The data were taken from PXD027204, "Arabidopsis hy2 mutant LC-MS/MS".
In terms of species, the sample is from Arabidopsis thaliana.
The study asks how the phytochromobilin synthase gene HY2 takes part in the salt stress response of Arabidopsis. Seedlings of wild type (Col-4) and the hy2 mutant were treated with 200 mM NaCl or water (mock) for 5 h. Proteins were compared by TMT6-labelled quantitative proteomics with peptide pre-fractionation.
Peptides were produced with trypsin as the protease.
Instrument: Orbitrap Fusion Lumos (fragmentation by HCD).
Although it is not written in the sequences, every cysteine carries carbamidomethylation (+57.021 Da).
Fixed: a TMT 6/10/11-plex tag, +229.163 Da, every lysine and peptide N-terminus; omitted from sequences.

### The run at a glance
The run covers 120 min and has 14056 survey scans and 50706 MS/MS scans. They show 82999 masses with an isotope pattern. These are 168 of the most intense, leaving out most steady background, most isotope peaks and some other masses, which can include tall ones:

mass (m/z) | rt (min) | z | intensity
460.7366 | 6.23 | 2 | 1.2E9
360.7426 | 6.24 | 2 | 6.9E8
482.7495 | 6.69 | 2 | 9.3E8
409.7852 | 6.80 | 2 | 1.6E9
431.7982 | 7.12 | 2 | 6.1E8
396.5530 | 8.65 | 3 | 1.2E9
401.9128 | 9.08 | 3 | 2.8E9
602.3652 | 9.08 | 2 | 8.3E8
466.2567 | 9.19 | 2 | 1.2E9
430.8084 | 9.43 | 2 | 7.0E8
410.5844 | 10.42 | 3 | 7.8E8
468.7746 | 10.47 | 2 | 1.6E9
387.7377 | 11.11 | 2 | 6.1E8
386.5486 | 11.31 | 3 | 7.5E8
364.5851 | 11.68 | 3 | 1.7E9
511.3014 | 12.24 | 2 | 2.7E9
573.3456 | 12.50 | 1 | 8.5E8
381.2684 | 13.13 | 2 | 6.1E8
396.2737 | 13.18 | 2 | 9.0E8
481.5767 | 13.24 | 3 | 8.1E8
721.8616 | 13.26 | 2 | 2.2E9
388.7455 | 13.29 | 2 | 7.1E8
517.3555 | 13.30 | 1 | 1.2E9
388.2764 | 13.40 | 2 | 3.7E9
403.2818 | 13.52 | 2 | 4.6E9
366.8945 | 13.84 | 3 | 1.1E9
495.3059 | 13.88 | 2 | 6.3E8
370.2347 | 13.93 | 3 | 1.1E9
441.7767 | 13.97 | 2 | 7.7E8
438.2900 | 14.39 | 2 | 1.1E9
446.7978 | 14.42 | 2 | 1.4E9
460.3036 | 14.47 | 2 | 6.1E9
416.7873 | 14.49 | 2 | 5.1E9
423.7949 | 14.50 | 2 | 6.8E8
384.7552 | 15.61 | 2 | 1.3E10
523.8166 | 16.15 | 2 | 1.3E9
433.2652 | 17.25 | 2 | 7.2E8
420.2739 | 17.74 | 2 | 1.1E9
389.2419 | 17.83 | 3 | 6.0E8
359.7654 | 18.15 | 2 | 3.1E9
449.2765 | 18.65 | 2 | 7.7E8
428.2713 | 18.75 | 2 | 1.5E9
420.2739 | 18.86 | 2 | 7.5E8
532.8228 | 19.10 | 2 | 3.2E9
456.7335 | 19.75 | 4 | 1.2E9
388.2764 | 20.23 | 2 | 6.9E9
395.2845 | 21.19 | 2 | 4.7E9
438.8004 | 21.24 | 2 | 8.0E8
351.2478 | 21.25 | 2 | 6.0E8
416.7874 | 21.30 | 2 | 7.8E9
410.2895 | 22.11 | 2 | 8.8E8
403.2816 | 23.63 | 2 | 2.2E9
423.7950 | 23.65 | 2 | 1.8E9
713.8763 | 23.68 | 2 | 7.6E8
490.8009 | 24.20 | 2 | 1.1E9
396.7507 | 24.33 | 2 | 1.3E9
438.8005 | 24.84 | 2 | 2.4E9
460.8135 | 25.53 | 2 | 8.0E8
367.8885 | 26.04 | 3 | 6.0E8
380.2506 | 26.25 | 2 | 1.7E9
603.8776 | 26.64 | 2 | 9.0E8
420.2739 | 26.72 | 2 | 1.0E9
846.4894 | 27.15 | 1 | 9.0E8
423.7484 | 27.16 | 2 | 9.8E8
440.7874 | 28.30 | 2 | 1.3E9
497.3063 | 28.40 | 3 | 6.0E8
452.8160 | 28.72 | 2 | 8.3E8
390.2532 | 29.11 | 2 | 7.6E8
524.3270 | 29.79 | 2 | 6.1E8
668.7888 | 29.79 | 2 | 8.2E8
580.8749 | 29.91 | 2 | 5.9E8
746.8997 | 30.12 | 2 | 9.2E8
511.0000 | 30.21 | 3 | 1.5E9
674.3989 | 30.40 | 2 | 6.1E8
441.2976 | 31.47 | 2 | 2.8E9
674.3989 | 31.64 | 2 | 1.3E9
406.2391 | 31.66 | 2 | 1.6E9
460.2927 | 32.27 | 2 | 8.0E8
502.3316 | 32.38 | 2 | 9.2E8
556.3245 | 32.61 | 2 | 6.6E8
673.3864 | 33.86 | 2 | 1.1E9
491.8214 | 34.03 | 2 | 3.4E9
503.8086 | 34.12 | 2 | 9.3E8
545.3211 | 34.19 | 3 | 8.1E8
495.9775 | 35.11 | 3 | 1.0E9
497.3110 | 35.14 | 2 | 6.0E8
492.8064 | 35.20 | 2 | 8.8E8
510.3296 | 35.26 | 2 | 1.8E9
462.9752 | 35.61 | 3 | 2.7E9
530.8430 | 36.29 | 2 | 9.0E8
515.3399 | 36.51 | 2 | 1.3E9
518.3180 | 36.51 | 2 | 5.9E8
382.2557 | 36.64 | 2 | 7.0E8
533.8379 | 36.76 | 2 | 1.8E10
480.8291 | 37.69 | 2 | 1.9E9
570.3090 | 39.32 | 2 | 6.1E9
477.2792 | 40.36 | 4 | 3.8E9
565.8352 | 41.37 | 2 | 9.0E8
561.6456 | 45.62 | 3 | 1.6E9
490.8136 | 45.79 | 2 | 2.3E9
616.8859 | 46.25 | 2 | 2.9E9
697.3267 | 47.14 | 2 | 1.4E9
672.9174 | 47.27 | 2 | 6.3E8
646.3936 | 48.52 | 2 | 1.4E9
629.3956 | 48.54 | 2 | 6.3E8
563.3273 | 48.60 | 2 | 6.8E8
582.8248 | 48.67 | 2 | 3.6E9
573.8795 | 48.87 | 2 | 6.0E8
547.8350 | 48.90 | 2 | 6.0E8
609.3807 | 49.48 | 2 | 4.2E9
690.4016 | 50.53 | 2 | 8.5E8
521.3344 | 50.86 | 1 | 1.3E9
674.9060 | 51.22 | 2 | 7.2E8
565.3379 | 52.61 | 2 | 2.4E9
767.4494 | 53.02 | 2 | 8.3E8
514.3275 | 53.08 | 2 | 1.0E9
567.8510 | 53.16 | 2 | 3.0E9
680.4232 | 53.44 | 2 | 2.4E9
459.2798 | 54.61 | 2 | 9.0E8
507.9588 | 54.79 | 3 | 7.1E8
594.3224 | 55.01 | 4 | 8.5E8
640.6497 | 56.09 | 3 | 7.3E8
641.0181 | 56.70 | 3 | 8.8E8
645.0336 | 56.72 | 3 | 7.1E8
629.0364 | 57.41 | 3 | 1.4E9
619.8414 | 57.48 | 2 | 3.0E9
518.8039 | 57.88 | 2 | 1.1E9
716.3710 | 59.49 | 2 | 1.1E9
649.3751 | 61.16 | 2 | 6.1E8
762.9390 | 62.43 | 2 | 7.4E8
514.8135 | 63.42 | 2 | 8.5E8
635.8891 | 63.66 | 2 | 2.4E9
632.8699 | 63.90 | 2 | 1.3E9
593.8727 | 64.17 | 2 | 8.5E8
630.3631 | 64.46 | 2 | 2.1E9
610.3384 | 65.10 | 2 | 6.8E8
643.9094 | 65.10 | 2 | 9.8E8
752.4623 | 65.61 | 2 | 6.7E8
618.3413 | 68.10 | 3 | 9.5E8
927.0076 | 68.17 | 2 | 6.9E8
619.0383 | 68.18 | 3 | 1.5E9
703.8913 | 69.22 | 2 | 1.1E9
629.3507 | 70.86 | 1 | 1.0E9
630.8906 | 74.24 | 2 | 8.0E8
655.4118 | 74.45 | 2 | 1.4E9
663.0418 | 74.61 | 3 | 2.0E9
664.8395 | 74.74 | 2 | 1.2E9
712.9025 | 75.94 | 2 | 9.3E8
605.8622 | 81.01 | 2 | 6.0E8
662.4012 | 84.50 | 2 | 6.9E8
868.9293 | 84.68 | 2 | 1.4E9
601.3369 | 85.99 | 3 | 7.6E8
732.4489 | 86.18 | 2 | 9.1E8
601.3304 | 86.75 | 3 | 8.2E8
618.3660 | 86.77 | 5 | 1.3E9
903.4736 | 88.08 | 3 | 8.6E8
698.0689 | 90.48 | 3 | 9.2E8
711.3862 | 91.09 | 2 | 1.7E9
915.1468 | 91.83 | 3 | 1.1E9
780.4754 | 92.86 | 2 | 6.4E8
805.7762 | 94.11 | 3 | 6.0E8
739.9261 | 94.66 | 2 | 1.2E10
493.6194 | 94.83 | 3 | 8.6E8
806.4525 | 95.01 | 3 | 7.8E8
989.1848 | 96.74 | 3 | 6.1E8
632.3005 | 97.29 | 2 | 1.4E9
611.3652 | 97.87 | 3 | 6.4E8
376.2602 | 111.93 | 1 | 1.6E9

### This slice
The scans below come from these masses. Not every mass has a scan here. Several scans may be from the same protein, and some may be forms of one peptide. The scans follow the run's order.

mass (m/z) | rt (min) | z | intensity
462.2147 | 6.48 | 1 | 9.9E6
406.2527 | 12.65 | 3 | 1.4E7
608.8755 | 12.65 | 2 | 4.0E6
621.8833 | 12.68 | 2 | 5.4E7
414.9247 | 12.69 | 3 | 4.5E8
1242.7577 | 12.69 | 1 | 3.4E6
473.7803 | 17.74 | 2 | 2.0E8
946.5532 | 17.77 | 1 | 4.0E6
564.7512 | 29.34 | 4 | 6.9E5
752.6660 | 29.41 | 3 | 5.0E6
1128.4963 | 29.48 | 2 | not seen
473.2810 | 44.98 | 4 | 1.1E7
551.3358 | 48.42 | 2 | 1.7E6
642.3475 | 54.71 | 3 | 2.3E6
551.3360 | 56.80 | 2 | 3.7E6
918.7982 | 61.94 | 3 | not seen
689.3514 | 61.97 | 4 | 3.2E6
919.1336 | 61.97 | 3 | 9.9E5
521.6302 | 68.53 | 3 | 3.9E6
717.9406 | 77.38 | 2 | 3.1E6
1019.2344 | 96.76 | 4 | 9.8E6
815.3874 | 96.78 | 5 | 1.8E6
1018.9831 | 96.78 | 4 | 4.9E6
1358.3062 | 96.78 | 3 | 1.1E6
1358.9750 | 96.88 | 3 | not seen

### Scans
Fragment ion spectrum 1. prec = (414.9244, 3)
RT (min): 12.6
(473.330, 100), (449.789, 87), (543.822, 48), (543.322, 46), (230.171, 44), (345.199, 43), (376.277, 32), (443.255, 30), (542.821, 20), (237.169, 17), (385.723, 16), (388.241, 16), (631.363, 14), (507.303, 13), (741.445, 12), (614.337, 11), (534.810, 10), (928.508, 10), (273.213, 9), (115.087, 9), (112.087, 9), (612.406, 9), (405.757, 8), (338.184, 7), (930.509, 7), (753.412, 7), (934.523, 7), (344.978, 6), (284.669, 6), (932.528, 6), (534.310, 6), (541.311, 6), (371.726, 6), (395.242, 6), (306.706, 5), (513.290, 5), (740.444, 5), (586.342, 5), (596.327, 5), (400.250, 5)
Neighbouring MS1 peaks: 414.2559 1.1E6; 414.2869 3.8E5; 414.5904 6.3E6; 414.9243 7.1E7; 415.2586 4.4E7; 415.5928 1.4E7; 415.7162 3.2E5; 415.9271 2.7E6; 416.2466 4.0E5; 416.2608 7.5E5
ID: DAPTRPK
Probability correct: 0.98
Protein: Protein MAINTENANCE OF PSII UNDER HIGH LIGHT 1 (MPH1, Q9FL44)
Marked peaks:
376.277	y1
473.330	y2
237.169	y2^2
449.789	y6^2
345.199	b1
513.290	b3
614.337	b4
385.723	b5^2
612.406	y3-NH3
306.706	y3-NH3^2
405.757	y5-NH3^2
596.327	b4-H2O
753.412	b5-NH3
388.241	a2
586.342	a4
112.087	immonium R-NH3
230.171	whole tag

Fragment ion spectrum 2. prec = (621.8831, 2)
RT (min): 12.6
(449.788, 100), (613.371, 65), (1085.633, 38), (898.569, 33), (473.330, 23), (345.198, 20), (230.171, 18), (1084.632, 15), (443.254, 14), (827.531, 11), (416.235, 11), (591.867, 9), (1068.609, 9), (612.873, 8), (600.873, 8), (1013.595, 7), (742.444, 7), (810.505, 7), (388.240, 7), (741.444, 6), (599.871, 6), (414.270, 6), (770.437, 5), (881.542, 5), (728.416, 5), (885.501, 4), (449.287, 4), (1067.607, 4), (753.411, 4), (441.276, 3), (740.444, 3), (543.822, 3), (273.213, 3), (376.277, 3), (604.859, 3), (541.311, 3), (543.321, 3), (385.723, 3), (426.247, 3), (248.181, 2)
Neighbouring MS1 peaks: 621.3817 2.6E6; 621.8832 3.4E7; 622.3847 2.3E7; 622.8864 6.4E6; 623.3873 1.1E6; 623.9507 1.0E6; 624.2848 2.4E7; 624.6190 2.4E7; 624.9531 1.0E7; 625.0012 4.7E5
Same neutral mass as scan 1, in a different charge state and at about the same time. The peaks in common include scan 1's b1, b5^2, y1, y2 and y6^2.
ID: DAPTRPK
Probability correct: 0.95
Protein: Protein MAINTENANCE OF PSII UNDER HIGH LIGHT 1 (MPH1, Q9FL44)
Marked peaks:
376.277	y1
473.330	y2
827.531	y5
414.270	y5^2
898.569	y6
449.788	y6^2
345.198	b1
416.235	b2
770.437	b5
385.723	b5^2
810.505	y5-NH3
881.542	y6-NH3
441.276	y6-NH3^2
753.411	b5-NH3
388.240	a2
742.444	a5
612.873	p-H2O^2
613.371	p-NH3^2
426.247	internal-APTR
230.171	whole tag

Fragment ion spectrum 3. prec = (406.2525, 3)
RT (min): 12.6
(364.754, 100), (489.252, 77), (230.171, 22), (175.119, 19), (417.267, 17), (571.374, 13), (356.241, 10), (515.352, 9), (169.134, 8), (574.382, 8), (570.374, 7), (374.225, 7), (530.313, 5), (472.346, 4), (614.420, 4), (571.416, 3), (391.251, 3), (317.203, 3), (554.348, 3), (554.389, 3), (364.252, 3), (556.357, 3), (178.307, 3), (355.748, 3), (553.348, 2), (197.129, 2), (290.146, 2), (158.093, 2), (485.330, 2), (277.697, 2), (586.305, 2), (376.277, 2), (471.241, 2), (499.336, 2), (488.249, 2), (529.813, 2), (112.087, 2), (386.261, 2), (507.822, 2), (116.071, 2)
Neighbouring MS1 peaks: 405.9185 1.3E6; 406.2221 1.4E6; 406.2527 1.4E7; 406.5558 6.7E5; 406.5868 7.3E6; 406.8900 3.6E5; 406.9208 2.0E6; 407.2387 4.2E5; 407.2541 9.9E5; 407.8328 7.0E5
ID: SGDPVKR
Probability correct: 0.99
Protein: Pyridoxal 5'-phosphate synthase subunit PDX1.1 (PDX11, O80448)
Marked peaks:
175.119	y1
364.754	y4^2
317.203	b1
374.225	b2
489.252	b3
586.305	b4
158.093	y1-NH3
515.352	y2-NH3
614.420	y3-NH3
356.241	y4-NH3^2
471.241	b3-H2O
169.134	internal-PV-CO
197.129	internal-PV
554.389	internal-PVK
112.087	immonium R-NH3
230.171	whole tag

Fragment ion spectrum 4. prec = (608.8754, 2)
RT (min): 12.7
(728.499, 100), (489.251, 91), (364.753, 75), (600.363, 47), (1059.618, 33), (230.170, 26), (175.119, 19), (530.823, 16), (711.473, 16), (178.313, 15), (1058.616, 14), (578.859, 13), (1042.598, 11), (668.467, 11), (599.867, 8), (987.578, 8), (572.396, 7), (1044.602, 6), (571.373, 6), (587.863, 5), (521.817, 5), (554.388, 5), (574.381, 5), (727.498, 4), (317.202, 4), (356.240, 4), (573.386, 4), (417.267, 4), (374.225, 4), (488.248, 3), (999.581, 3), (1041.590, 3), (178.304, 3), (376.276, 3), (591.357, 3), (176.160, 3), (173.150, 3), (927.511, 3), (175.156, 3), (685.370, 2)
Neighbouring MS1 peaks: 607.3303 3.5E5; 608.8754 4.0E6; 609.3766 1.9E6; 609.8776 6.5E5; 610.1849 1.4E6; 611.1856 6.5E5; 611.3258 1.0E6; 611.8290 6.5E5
Same neutral mass as scan 3, at another charge and at about the same time. Recurring here: scan 3's b1, b2, b3, y1 and y4^2.
ID: SGDPVKR
Probability correct: 0.80
Protein: Pyridoxal 5'-phosphate synthase subunit PDX1.1 (PDX11, O80448), if the peptide is right
Marked peaks:
175.119	y1
728.499	y4
364.753	y4^2
317.202	b1
374.225	b2
489.251	b3
685.370	b5
521.817	b6^2
711.473	y4-NH3
356.240	y4-NH3^2
599.867	p-H2O^2
600.363	p-NH3^2
554.388	internal-PVK
230.170	whole tag

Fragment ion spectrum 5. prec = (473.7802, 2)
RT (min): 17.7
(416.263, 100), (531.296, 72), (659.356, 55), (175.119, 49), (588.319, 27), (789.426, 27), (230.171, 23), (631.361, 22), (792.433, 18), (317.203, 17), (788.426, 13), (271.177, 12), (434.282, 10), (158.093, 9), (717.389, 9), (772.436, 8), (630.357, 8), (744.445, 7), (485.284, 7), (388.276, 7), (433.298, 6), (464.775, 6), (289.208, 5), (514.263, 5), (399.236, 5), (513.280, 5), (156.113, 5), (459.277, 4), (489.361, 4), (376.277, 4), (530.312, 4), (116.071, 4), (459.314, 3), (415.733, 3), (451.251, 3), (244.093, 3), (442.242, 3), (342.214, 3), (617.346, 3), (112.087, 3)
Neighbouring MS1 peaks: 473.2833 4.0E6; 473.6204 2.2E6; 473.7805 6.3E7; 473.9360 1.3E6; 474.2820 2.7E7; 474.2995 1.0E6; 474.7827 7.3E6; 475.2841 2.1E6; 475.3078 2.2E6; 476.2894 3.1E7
ID: SVN[Deamidated]GAIR
Probability correct: 0.98
Protein: Pyridoxal 5'-phosphate synthase subunit PDX1.1 (PDX11, O80448)
Marked peaks:
175.119	y1
630.357	y6
317.203	b1
531.296	b3
588.319	b4
659.356	b5
772.436	b6
158.093	y1-NH3
271.177	y2-NH3
342.214	y3-NH3
399.236	y4-NH3
289.208	a1
388.276	a2
631.361	a5
744.445	a6
464.775	p-H2O^2
244.093	internal-N[Deamidated]GA
112.087	immonium R-NH3
230.171	whole tag

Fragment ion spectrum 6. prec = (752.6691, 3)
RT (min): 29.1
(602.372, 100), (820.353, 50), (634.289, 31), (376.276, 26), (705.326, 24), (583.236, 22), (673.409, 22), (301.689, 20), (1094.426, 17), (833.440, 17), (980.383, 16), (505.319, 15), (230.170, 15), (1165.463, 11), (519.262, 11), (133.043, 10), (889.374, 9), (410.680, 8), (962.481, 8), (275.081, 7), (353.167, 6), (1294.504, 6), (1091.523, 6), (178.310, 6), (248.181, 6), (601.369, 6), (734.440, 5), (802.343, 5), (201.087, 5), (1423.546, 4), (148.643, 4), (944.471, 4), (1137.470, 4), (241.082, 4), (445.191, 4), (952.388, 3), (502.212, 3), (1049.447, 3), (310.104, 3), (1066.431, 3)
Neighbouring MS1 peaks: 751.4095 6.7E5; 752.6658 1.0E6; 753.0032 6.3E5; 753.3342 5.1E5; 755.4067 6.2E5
ID: SSDDADCNAEECAPEK
Probability correct: 0.99
Protein: Protein MAINTENANCE OF PSII UNDER HIGH LIGHT 1 (MPH1, Q9FL44)
Marked peaks:
376.276	y1
505.319	y2
602.372	y3
301.689	y3^2
673.409	y4
833.440	y5
962.481	y6
1091.523	y7
519.262	b3
634.289	b4
705.326	b5
820.353	b6
980.383	b7
1094.426	b8
1165.463	b9
1294.504	b10
1423.546	b11
944.471	y6-H2O
802.343	b6-H2O
952.388	a7
1066.431	a8
1137.470	a9
201.087	internal-AE
275.081	internal-CN
133.043	immonium C(cam)
230.170	whole tag

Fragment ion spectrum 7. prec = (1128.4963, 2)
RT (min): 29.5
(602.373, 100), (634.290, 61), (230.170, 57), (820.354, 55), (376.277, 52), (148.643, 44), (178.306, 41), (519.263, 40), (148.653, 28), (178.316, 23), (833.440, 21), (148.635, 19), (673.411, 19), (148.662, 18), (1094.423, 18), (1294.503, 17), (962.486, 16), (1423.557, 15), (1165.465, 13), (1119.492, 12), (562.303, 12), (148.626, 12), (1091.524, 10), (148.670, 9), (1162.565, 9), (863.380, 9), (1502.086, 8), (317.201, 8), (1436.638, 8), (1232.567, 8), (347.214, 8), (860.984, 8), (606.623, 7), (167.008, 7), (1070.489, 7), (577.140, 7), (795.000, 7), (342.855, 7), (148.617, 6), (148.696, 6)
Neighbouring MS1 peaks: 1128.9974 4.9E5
Same neutral mass as scan 6, in a different charge state and at about the same time. Recurring here: scan 6's b10, b11, y1, y3, y4, y5, y6 and y7.
ID: SSDDADCNAEECAPEK
Probability correct: 0.99
Protein: Protein MAINTENANCE OF PSII UNDER HIGH LIGHT 1 (MPH1, Q9FL44)
Marked peaks:
376.277	y1
602.373	y3
673.411	y4
833.440	y5
962.486	y6
1091.524	y7
1162.565	y8
1436.638	y10
317.201	b1
519.263	b3
634.290	b4
820.354	b6
1094.423	b8
1165.465	b9
1294.503	b10
1423.557	b11
1119.492	p-H2O^2
230.170	whole tag

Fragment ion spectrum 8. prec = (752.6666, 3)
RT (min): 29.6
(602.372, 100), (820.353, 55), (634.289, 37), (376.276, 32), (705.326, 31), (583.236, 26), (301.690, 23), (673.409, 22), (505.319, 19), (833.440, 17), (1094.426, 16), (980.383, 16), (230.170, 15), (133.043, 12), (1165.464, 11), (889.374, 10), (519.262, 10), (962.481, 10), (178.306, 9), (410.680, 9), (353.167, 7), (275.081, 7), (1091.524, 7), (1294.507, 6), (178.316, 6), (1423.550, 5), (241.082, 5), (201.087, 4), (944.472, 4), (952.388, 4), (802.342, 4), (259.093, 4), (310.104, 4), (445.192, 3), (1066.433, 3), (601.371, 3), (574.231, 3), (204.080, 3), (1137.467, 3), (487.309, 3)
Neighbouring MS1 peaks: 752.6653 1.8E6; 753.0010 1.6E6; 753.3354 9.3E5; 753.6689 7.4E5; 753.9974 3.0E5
The same neutral mass as scan 7, at another charge and at about the same time. Shared peaks include scan 7's b10, b11, y1, y3, y4, y5, y6 and y7.
ID: SSDDADCNAEECAPEK
Probability correct: 0.99
Protein: Protein MAINTENANCE OF PSII UNDER HIGH LIGHT 1 (MPH1, Q9FL44)
Marked peaks:
376.276	y1
505.319	y2
602.372	y3
301.690	y3^2
673.409	y4
833.440	y5
962.481	y6
1091.524	y7
519.262	b3
634.289	b4
705.326	b5
820.353	b6
980.383	b7
1094.426	b8
1165.464	b9
1294.507	b10
1423.550	b11
487.309	y2-H2O
944.472	y6-H2O
802.342	b6-H2O
952.388	a7
1066.433	a8
1137.467	a9
201.087	internal-AE
241.082	internal-EE-H2O
259.093	internal-EE
275.081	internal-CN
133.043	immonium C(cam)
230.170	whole tag

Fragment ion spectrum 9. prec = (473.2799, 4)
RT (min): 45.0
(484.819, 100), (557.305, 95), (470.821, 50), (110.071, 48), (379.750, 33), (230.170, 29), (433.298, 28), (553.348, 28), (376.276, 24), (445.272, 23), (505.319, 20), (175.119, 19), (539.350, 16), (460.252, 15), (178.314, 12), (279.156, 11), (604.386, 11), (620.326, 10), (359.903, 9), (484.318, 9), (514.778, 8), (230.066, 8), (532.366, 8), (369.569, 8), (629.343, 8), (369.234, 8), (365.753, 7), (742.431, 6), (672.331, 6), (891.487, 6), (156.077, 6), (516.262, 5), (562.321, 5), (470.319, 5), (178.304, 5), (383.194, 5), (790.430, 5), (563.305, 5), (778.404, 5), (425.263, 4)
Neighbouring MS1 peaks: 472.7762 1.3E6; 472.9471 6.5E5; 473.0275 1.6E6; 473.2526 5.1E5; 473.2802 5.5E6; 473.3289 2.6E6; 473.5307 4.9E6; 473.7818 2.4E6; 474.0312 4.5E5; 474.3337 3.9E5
ID: NGKPLHLDPGLDR
Probability correct: 0.99
Protein: Histone deacetylase HDT3 (HDT3, Q9LZR5)
Marked peaks:
175.119	y1
460.252	y4
557.305	y5
279.156	y5^2
672.331	y6
379.750	b3^2
484.819	b5^2
553.348	b6^2
369.234	b6^3
445.272	b8^3
383.194	internal-LDPG
110.071	immonium H
230.170	whole tag
369.569	b6^3+i
Another precursor seems to contribute: DNGLLLHIHR/3 at m/z 472.95, with y3 425.263, b3 516.262, y4 562.321, b4 629.343, b5 742.431

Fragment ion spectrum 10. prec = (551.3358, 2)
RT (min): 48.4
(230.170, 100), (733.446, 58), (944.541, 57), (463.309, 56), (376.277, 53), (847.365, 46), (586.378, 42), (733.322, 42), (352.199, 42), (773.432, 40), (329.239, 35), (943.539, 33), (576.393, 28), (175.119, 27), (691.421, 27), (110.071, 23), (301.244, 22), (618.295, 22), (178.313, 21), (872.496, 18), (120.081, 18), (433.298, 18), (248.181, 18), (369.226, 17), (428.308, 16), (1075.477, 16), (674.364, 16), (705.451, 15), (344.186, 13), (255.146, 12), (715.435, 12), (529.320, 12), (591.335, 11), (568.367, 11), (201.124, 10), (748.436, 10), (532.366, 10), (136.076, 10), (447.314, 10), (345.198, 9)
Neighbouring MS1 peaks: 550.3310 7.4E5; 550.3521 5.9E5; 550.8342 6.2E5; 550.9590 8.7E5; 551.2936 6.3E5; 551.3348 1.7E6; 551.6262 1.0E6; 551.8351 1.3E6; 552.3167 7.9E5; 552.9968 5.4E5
ID: VVGTFPPR
Probability correct: 0.99
Protein: Protein MAINTENANCE OF PSII UNDER HIGH LIGHT 1 (MPH1, Q9FL44)
Marked peaks:
175.119	y1
369.226	y3
674.364	y6
773.432	y7
329.239	b1
428.308	b2
586.378	b4
733.446	b5
255.146	y2-NH3
352.199	y3-NH3
568.367	b4-H2O
715.435	b5-H2O
301.244	a1
705.451	a5
120.081	immonium F
230.170	whole tag
Another precursor seems to contribute: DGSEDNLDLSK/3 at m/z 550.96, with y1 376.277, y2 463.309, y3 576.393, b4 618.295, y4 691.421, b5 733.322, b6 847.365, b8 1075.477

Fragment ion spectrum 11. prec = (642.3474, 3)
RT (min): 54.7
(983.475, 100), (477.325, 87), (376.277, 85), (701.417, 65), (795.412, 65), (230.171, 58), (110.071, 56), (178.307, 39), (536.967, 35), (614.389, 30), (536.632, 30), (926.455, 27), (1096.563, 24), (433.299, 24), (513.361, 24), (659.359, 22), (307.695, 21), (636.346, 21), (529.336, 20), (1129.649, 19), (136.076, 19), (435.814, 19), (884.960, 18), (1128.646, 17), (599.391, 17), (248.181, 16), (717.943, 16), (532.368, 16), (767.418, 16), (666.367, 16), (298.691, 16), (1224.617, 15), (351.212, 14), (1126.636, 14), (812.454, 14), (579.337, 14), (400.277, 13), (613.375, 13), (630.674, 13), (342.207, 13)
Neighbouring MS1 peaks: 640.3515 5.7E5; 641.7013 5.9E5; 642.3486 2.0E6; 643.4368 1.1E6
ID: TFTSEMGLQSHTK
Probability correct: 0.99
Protein: Histone deacetylase HDT3 (HDT3, Q9LZR5)
Marked peaks:
376.277	y1
477.325	y2
614.389	y3
307.695	y3^2
701.417	y4
351.212	y4^2
579.337	b3
666.367	b4
795.412	b5
926.455	b6
983.475	b7
1096.563	b8
1224.617	b9
298.691	y3-H2O^2
342.207	y4-H2O^2
812.454	y5-NH3
767.418	a5
636.346	p-H2O^3
110.071	immonium H
230.171	whole tag

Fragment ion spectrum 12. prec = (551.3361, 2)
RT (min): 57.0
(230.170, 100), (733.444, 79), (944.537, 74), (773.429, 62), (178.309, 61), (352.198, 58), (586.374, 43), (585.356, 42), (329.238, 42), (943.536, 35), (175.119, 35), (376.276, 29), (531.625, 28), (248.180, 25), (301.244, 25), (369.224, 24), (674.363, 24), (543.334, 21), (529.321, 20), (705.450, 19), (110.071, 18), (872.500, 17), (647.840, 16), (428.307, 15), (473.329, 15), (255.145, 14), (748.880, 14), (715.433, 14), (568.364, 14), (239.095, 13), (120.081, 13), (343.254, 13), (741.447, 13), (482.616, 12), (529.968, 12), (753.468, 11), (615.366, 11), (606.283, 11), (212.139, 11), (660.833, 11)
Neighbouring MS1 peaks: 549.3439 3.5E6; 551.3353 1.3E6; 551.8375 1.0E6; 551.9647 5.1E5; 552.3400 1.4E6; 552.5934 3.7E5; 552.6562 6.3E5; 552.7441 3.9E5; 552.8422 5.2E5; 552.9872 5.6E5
The same precursor as scan 10, but 9 min later. Recurring here: scan 10's b1, b2, b4, b5, y1, y3, y6 and y7.
ID: VVGTFPPR
Probability correct: 0.99
Protein: Protein MAINTENANCE OF PSII UNDER HIGH LIGHT 1 (MPH1, Q9FL44)
Marked peaks:
175.119	y1
369.224	y3
674.363	y6
773.429	y7
329.238	b1
428.307	b2
586.374	b4
733.444	b5
255.145	y2-NH3
352.198	y3-NH3
568.364	b4-H2O
715.433	b5-H2O
301.244	a1
705.450	a5
120.081	immonium F
230.170	whole tag

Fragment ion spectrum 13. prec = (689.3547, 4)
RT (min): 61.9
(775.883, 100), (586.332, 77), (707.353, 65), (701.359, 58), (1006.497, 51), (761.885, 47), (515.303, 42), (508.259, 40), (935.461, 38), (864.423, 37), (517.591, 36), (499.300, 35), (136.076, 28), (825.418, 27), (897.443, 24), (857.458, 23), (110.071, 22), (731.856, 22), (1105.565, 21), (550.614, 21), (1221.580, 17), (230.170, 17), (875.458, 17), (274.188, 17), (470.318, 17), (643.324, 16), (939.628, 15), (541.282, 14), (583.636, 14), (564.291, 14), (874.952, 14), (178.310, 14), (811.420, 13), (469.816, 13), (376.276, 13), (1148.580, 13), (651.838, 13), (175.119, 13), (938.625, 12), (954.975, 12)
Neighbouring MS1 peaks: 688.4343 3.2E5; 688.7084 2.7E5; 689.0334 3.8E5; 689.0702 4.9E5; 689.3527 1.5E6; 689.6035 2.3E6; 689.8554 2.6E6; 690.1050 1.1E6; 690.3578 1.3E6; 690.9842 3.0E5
ID: LGDIGGDQYHQHVVAAYDSPQVR
Probability correct: 0.99
Protein: At5g23680 (MQM1.5, Q9LSZ8)
Marked peaks:
175.119	y1
274.188	y2
499.300	y4
586.332	y5
701.359	y6
864.423	y7
935.461	y8
1006.497	y9
1105.565	y10
515.303	b3
857.458	b7
1148.580	b9
643.324	b10^2
707.353	b11^2
775.883	b12^2
517.591	b12^3
825.418	b13^2
550.614	b13^3
874.952	b14^2
583.636	b14^3
110.071	immonium H
136.076	immonium Y
230.170	whole tag
875.458	b14^2+i

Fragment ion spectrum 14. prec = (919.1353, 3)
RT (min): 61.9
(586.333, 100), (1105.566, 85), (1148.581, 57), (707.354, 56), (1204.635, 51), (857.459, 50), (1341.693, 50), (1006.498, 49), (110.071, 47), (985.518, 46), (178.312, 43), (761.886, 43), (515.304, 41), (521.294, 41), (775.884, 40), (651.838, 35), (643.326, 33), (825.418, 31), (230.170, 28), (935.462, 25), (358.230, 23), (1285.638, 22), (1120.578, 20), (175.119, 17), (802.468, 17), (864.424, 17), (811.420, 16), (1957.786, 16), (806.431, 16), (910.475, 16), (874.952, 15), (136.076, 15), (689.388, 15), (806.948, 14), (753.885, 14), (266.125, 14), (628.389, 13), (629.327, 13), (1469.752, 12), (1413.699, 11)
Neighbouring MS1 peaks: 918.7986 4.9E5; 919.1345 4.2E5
ID: LGDIGGDQYHQHVVAAYDSPQVR via the M+1 peak
Probability correct: 0.99
Protein: At5g23680 (MQM1.5, Q9LSZ8)
Marked peaks:
175.119	y1
586.333	y5
864.424	y7
935.462	y8
1006.498	y9
1105.566	y10
1204.635	y11
1341.693	y12
1469.752	y13
515.304	b3
628.389	b4
857.459	b7
985.518	b8
1148.581	b9
1285.638	b10
643.326	b10^2
1413.699	b11
707.354	b11^2
775.884	b12^2
825.418	b13^2
874.952	b14^2
910.475	b15^2
266.125	internal-HQ
110.071	immonium H
136.076	immonium Y
230.170	whole tag

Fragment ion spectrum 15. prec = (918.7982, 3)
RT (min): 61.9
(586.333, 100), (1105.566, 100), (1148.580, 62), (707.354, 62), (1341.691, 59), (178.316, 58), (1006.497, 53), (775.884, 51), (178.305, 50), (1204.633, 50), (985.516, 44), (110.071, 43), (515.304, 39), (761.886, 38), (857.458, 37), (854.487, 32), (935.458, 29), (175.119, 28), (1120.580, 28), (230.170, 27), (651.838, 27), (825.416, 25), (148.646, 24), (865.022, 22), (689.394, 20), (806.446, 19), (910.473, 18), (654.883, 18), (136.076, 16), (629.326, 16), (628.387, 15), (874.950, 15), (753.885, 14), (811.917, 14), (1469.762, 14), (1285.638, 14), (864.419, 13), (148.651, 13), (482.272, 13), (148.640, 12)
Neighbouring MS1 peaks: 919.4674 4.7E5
Same neutral mass as scan 13, at another charge and at about the same time. The peaks in common include that scan's b13^2, b14^2, y1, y5, y7, y8, y9 and y10.
ID: LGDIGGDQYHQHVVAAYDSPQVR
Probability correct: 0.99
Protein: At5g23680 (MQM1.5, Q9LSZ8)
Marked peaks:
175.119	y1
586.333	y5
864.419	y7
935.458	y8
1006.497	y9
1105.566	y10
1204.633	y11
1341.691	y12
1469.762	y13
515.304	b3
628.387	b4
857.458	b7
985.516	b8
1148.580	b9
1285.638	b10
707.354	b11^2
775.884	b12^2
825.416	b13^2
874.950	b14^2
910.473	b15^2
482.272	y4-NH3
1120.580	a9
110.071	immonium H
136.076	immonium Y
230.170	whole tag

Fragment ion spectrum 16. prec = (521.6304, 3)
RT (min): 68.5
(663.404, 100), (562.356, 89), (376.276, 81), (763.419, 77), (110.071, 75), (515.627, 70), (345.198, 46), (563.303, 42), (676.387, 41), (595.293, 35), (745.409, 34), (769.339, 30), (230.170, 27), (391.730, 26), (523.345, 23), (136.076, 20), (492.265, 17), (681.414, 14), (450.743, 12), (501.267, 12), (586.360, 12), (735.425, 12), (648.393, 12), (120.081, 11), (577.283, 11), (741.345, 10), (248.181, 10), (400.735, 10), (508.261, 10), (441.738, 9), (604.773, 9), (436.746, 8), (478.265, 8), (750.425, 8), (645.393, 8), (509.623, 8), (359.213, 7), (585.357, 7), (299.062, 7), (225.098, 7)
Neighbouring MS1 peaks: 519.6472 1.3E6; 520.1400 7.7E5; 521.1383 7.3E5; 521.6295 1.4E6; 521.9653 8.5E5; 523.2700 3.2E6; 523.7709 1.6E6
ID: N[Deamidated]FALSHTWK
Probability correct: 0.99
Protein: Histone deacetylase HDT3 (HDT3, Q9LZR5)
Marked peaks:
376.276	y1
562.356	y2
663.404	y3
400.735	y4^2
345.198	b1
492.265	b2
563.303	b3
676.387	b4
763.419	b5
450.743	b6^2
501.267	b7^2
645.393	y3-H2O
391.730	y4-H2O^2
745.409	b5-H2O
441.738	b6-H2O^2
648.393	a4
735.425	a5
515.627	p-H2O^3
225.098	internal-SH
110.071	immonium H
120.081	immonium F
230.170	whole tag

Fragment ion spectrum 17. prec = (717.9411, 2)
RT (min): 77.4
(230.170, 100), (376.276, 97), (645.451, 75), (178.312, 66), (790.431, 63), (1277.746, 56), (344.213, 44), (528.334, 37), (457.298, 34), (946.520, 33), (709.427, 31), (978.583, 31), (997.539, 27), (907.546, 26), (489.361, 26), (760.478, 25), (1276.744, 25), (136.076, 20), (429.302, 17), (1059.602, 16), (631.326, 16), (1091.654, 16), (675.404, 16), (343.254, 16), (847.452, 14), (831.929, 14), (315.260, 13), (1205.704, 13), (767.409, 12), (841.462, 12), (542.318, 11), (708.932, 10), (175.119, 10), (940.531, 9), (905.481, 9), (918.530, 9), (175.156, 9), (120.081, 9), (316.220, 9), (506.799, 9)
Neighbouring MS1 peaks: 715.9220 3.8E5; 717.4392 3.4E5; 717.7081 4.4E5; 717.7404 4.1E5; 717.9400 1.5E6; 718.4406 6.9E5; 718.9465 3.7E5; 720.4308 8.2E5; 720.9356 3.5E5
ID: NLAFDGVIK
Probability correct: 0.99
Protein: L-gulonolactone oxidase 5 (GULLO5, O81030) (or a close relative)
Marked peaks:
376.276	y1
489.361	y2
645.451	y4
760.478	y5
907.546	y6
978.583	y7
344.213	b1
457.298	b2
528.334	b3
675.404	b4
790.431	b5
847.452	b6
946.520	b7
1059.602	b8
316.220	a1
429.302	a2
918.530	a7
708.932	p-H2O^2
709.427	p-NH3^2
120.081	immonium F
230.170	whole tag

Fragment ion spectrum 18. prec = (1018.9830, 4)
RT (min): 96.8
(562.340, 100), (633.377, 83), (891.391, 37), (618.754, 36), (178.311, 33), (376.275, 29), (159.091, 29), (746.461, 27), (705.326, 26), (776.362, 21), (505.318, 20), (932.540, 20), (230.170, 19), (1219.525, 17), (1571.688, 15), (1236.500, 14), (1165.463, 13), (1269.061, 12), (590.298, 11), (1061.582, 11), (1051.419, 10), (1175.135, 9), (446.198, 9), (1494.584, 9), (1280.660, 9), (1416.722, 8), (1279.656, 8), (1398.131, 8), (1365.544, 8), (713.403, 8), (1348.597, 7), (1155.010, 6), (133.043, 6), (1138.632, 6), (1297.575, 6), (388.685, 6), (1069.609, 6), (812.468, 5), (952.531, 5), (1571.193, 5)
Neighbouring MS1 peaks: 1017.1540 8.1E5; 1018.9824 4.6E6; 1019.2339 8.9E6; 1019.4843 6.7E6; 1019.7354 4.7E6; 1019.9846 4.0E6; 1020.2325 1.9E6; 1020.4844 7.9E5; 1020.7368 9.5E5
ID: ASSDDADCNAEECAPEKEVGTVSMEWLAGEK
Probability correct: 0.99
Protein: Protein MAINTENANCE OF PSII UNDER HIGH LIGHT 1 (MPH1, Q9FL44)
Marked peaks:
376.275	y1
505.318	y2
562.340	y3
633.377	y4
746.461	y5
932.540	y6
1061.582	y7
1279.656	y9
590.298	b4
705.326	b5
776.362	b6
891.391	b7
1051.419	b8
1165.463	b9
1236.500	b10
1365.544	b11
1494.584	b12
1155.010	b17^2
1219.525	b18^2
1269.061	b19^2
1297.575	b20^2
1571.193	b25^2
713.403	internal-PEKE
812.468	internal-PEKEV
133.043	immonium C(cam)
159.091	immonium W
230.170	whole tag
1280.660	y9+i
1571.688	b25^2+i

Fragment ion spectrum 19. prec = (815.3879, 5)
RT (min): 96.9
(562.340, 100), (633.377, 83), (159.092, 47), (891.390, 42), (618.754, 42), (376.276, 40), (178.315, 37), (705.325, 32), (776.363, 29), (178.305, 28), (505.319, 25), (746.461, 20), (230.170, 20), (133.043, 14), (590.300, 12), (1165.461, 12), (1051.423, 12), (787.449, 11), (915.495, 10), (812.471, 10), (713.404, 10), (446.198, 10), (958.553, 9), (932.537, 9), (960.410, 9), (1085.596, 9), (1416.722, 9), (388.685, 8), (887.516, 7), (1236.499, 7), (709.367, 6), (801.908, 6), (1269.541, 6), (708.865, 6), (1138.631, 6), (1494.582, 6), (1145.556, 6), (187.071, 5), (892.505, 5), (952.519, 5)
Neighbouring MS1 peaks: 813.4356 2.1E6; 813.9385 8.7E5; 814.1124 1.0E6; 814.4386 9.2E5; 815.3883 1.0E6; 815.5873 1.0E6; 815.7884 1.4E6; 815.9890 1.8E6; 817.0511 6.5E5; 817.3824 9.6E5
Same neutral mass as scan 18, at another charge and at about the same time. The peaks in common include that scan's b10, b12, y1, y2, y3, y4, y5 and y6.
ID: ASSDDADCNAEECAPEKEVGTVSMEWLAGEK
Probability correct: 0.90
Protein: Protein MAINTENANCE OF PSII UNDER HIGH LIGHT 1 (MPH1, Q9FL44)
Marked peaks:
376.276	y1
505.319	y2
562.340	y3
633.377	y4
746.461	y5
932.537	y6
590.300	b4
705.325	b5
776.363	b6
891.390	b7
1051.423	b8
1165.461	b9
1236.499	b10
1494.582	b12
187.071	internal-DA
713.404	internal-PEKE
812.471	internal-PEKEV
133.043	immonium C(cam)
159.092	immonium W
230.170	whole tag

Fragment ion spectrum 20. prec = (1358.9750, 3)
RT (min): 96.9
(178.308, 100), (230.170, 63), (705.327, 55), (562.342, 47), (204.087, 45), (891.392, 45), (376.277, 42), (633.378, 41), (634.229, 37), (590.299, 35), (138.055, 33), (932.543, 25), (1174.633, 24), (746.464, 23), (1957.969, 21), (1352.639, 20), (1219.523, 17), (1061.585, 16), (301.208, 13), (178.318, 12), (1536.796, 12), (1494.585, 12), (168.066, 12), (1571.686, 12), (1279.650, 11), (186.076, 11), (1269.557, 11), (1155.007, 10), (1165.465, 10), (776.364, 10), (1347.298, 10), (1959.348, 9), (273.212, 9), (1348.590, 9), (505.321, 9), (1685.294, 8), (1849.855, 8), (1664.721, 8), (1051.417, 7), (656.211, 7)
ID: ASSDDADCNAEECAPEKEVGTVSMEWLAGEK via the M+2 peak
Probability correct: 0.99
Protein: Protein MAINTENANCE OF PSII UNDER HIGH LIGHT 1 (MPH1, Q9FL44)
Marked peaks:
376.277	y1
505.321	y2
562.342	y3
633.378	y4
746.464	y5
932.543	y6
1061.585	y7
1279.650	y9
1536.796	y12
1174.633	y17^2
301.208	b1
590.299	b4
705.327	b5
776.364	b6
891.392	b7
1051.417	b8
1165.465	b9
1494.585	b12
1155.007	b17^2
1219.523	b18^2
273.212	a1
1352.639	p-NH3^3
230.170	whole tag

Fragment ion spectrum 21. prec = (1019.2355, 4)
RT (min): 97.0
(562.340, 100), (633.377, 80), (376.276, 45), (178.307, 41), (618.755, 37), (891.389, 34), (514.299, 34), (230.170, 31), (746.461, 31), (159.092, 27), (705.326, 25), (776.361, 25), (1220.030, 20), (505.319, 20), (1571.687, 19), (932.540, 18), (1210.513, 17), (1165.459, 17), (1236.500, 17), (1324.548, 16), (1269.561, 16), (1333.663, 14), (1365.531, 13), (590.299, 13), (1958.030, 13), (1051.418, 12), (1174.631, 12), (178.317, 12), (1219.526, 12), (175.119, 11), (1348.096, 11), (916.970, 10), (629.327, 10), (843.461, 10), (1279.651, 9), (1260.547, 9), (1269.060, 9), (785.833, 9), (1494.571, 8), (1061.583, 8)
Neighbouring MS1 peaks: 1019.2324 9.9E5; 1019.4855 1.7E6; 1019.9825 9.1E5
ID: ASSDDADCNAEECAPEKEVGTVSMEWLAGEK via the M+1 peak
Probability correct: 0.99
Protein: Protein MAINTENANCE OF PSII UNDER HIGH LIGHT 1 (MPH1, Q9FL44)
Marked peaks:
376.276	y1
505.319	y2
562.340	y3
633.377	y4
746.461	y5
932.540	y6
1061.583	y7
1279.651	y9
1174.631	y17^2
590.299	b4
705.326	b5
776.361	b6
891.389	b7
1051.418	b8
1165.459	b9
1236.500	b10
1365.531	b11
1494.571	b12
1219.526	b18^2
1269.060	b19^2
1348.096	b21^2
1210.513	b18-H2O^2
1260.547	b19-NH3^2
159.092	immonium W
230.170	whole tag
1220.030	b18^2+i
1269.561	b19^2+i

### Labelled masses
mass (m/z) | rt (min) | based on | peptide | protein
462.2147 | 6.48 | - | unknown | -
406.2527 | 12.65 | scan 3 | SGDPVKR | PDX11
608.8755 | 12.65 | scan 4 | SGDPVKR (uncertain) | PDX11, if the peptide is right
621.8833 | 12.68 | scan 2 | DAPTRPK | MPH1
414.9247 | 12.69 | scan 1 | DAPTRPK | MPH1
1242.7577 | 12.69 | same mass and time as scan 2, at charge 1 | DAPTRPK | MPH1
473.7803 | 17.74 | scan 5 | SVN[Deamidated]GAIR | PDX11
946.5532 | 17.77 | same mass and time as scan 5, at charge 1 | SVN[Deamidated]GAIR | PDX11
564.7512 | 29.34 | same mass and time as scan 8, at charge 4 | SSDDADCNAEECAPEK | MPH1
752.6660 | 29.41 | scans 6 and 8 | SSDDADCNAEECAPEK | MPH1
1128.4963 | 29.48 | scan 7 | SSDDADCNAEECAPEK | MPH1
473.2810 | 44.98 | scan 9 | NGKPLHLDPGLDR | HDT3
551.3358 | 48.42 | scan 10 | VVGTFPPR | MPH1
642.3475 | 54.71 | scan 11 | TFTSEMGLQSHTK | HDT3
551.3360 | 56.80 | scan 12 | VVGTFPPR | MPH1
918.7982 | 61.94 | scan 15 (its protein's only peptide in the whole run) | LGDIGGDQYHQHVVAAYDSPQVR | MQM1.5 (rests on one peptide)
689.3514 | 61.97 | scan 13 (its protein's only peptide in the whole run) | LGDIGGDQYHQHVVAAYDSPQVR | MQM1.5 (rests on one peptide)
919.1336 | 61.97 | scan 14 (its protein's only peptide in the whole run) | LGDIGGDQYHQHVVAAYDSPQVR via the M+1 peak | MQM1.5 (rests on one peptide)
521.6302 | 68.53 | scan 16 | N[Deamidated]FALSHTWK | HDT3
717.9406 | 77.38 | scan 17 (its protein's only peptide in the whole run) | NLAFDGVIK | GULLO5 (or a close relative) (rests on one peptide)
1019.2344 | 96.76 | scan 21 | ASSDDADCNAEECAPEKEVGTVSMEWLAGEK via the M+1 peak | MPH1
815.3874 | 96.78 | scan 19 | ASSDDADCNAEECAPEKEVGTVSMEWLAGEK | MPH1
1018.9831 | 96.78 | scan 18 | ASSDDADCNAEECAPEKEVGTVSMEWLAGEK | MPH1
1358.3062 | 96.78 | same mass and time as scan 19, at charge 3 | ASSDDADCNAEECAPEKEVGTVSMEWLAGEK | MPH1
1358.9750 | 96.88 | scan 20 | ASSDDADCNAEECAPEKEVGTVSMEWLAGEK via the M+2 peak | MPH1

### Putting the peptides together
- Scans 1, 2, 6, 7, 8, 10, 12, 18, 19, 20 and 21: 4 peptides of Protein MAINTENANCE OF PSII UNDER HIGH LIGHT 1 (MPH1, Q9FL44). These scans cover residues 39-69, 72-79 and 152-158 of its 235 residues.
- Scans 3 and 5: 2 peptides of Pyridoxal 5'-phosphate synthase subunit PDX1.1 (PDX11, O80448). These scans cover residues 183-189 and 258-264 of its 309 residues. Scan 4 may belong here too.
- Scans 9, 11 and 16: 3 peptides of Histone deacetylase HDT3 (HDT3, Q9LZR5). These scans cover residues 10-22, 75-83 and 275-287 of its 294 residues.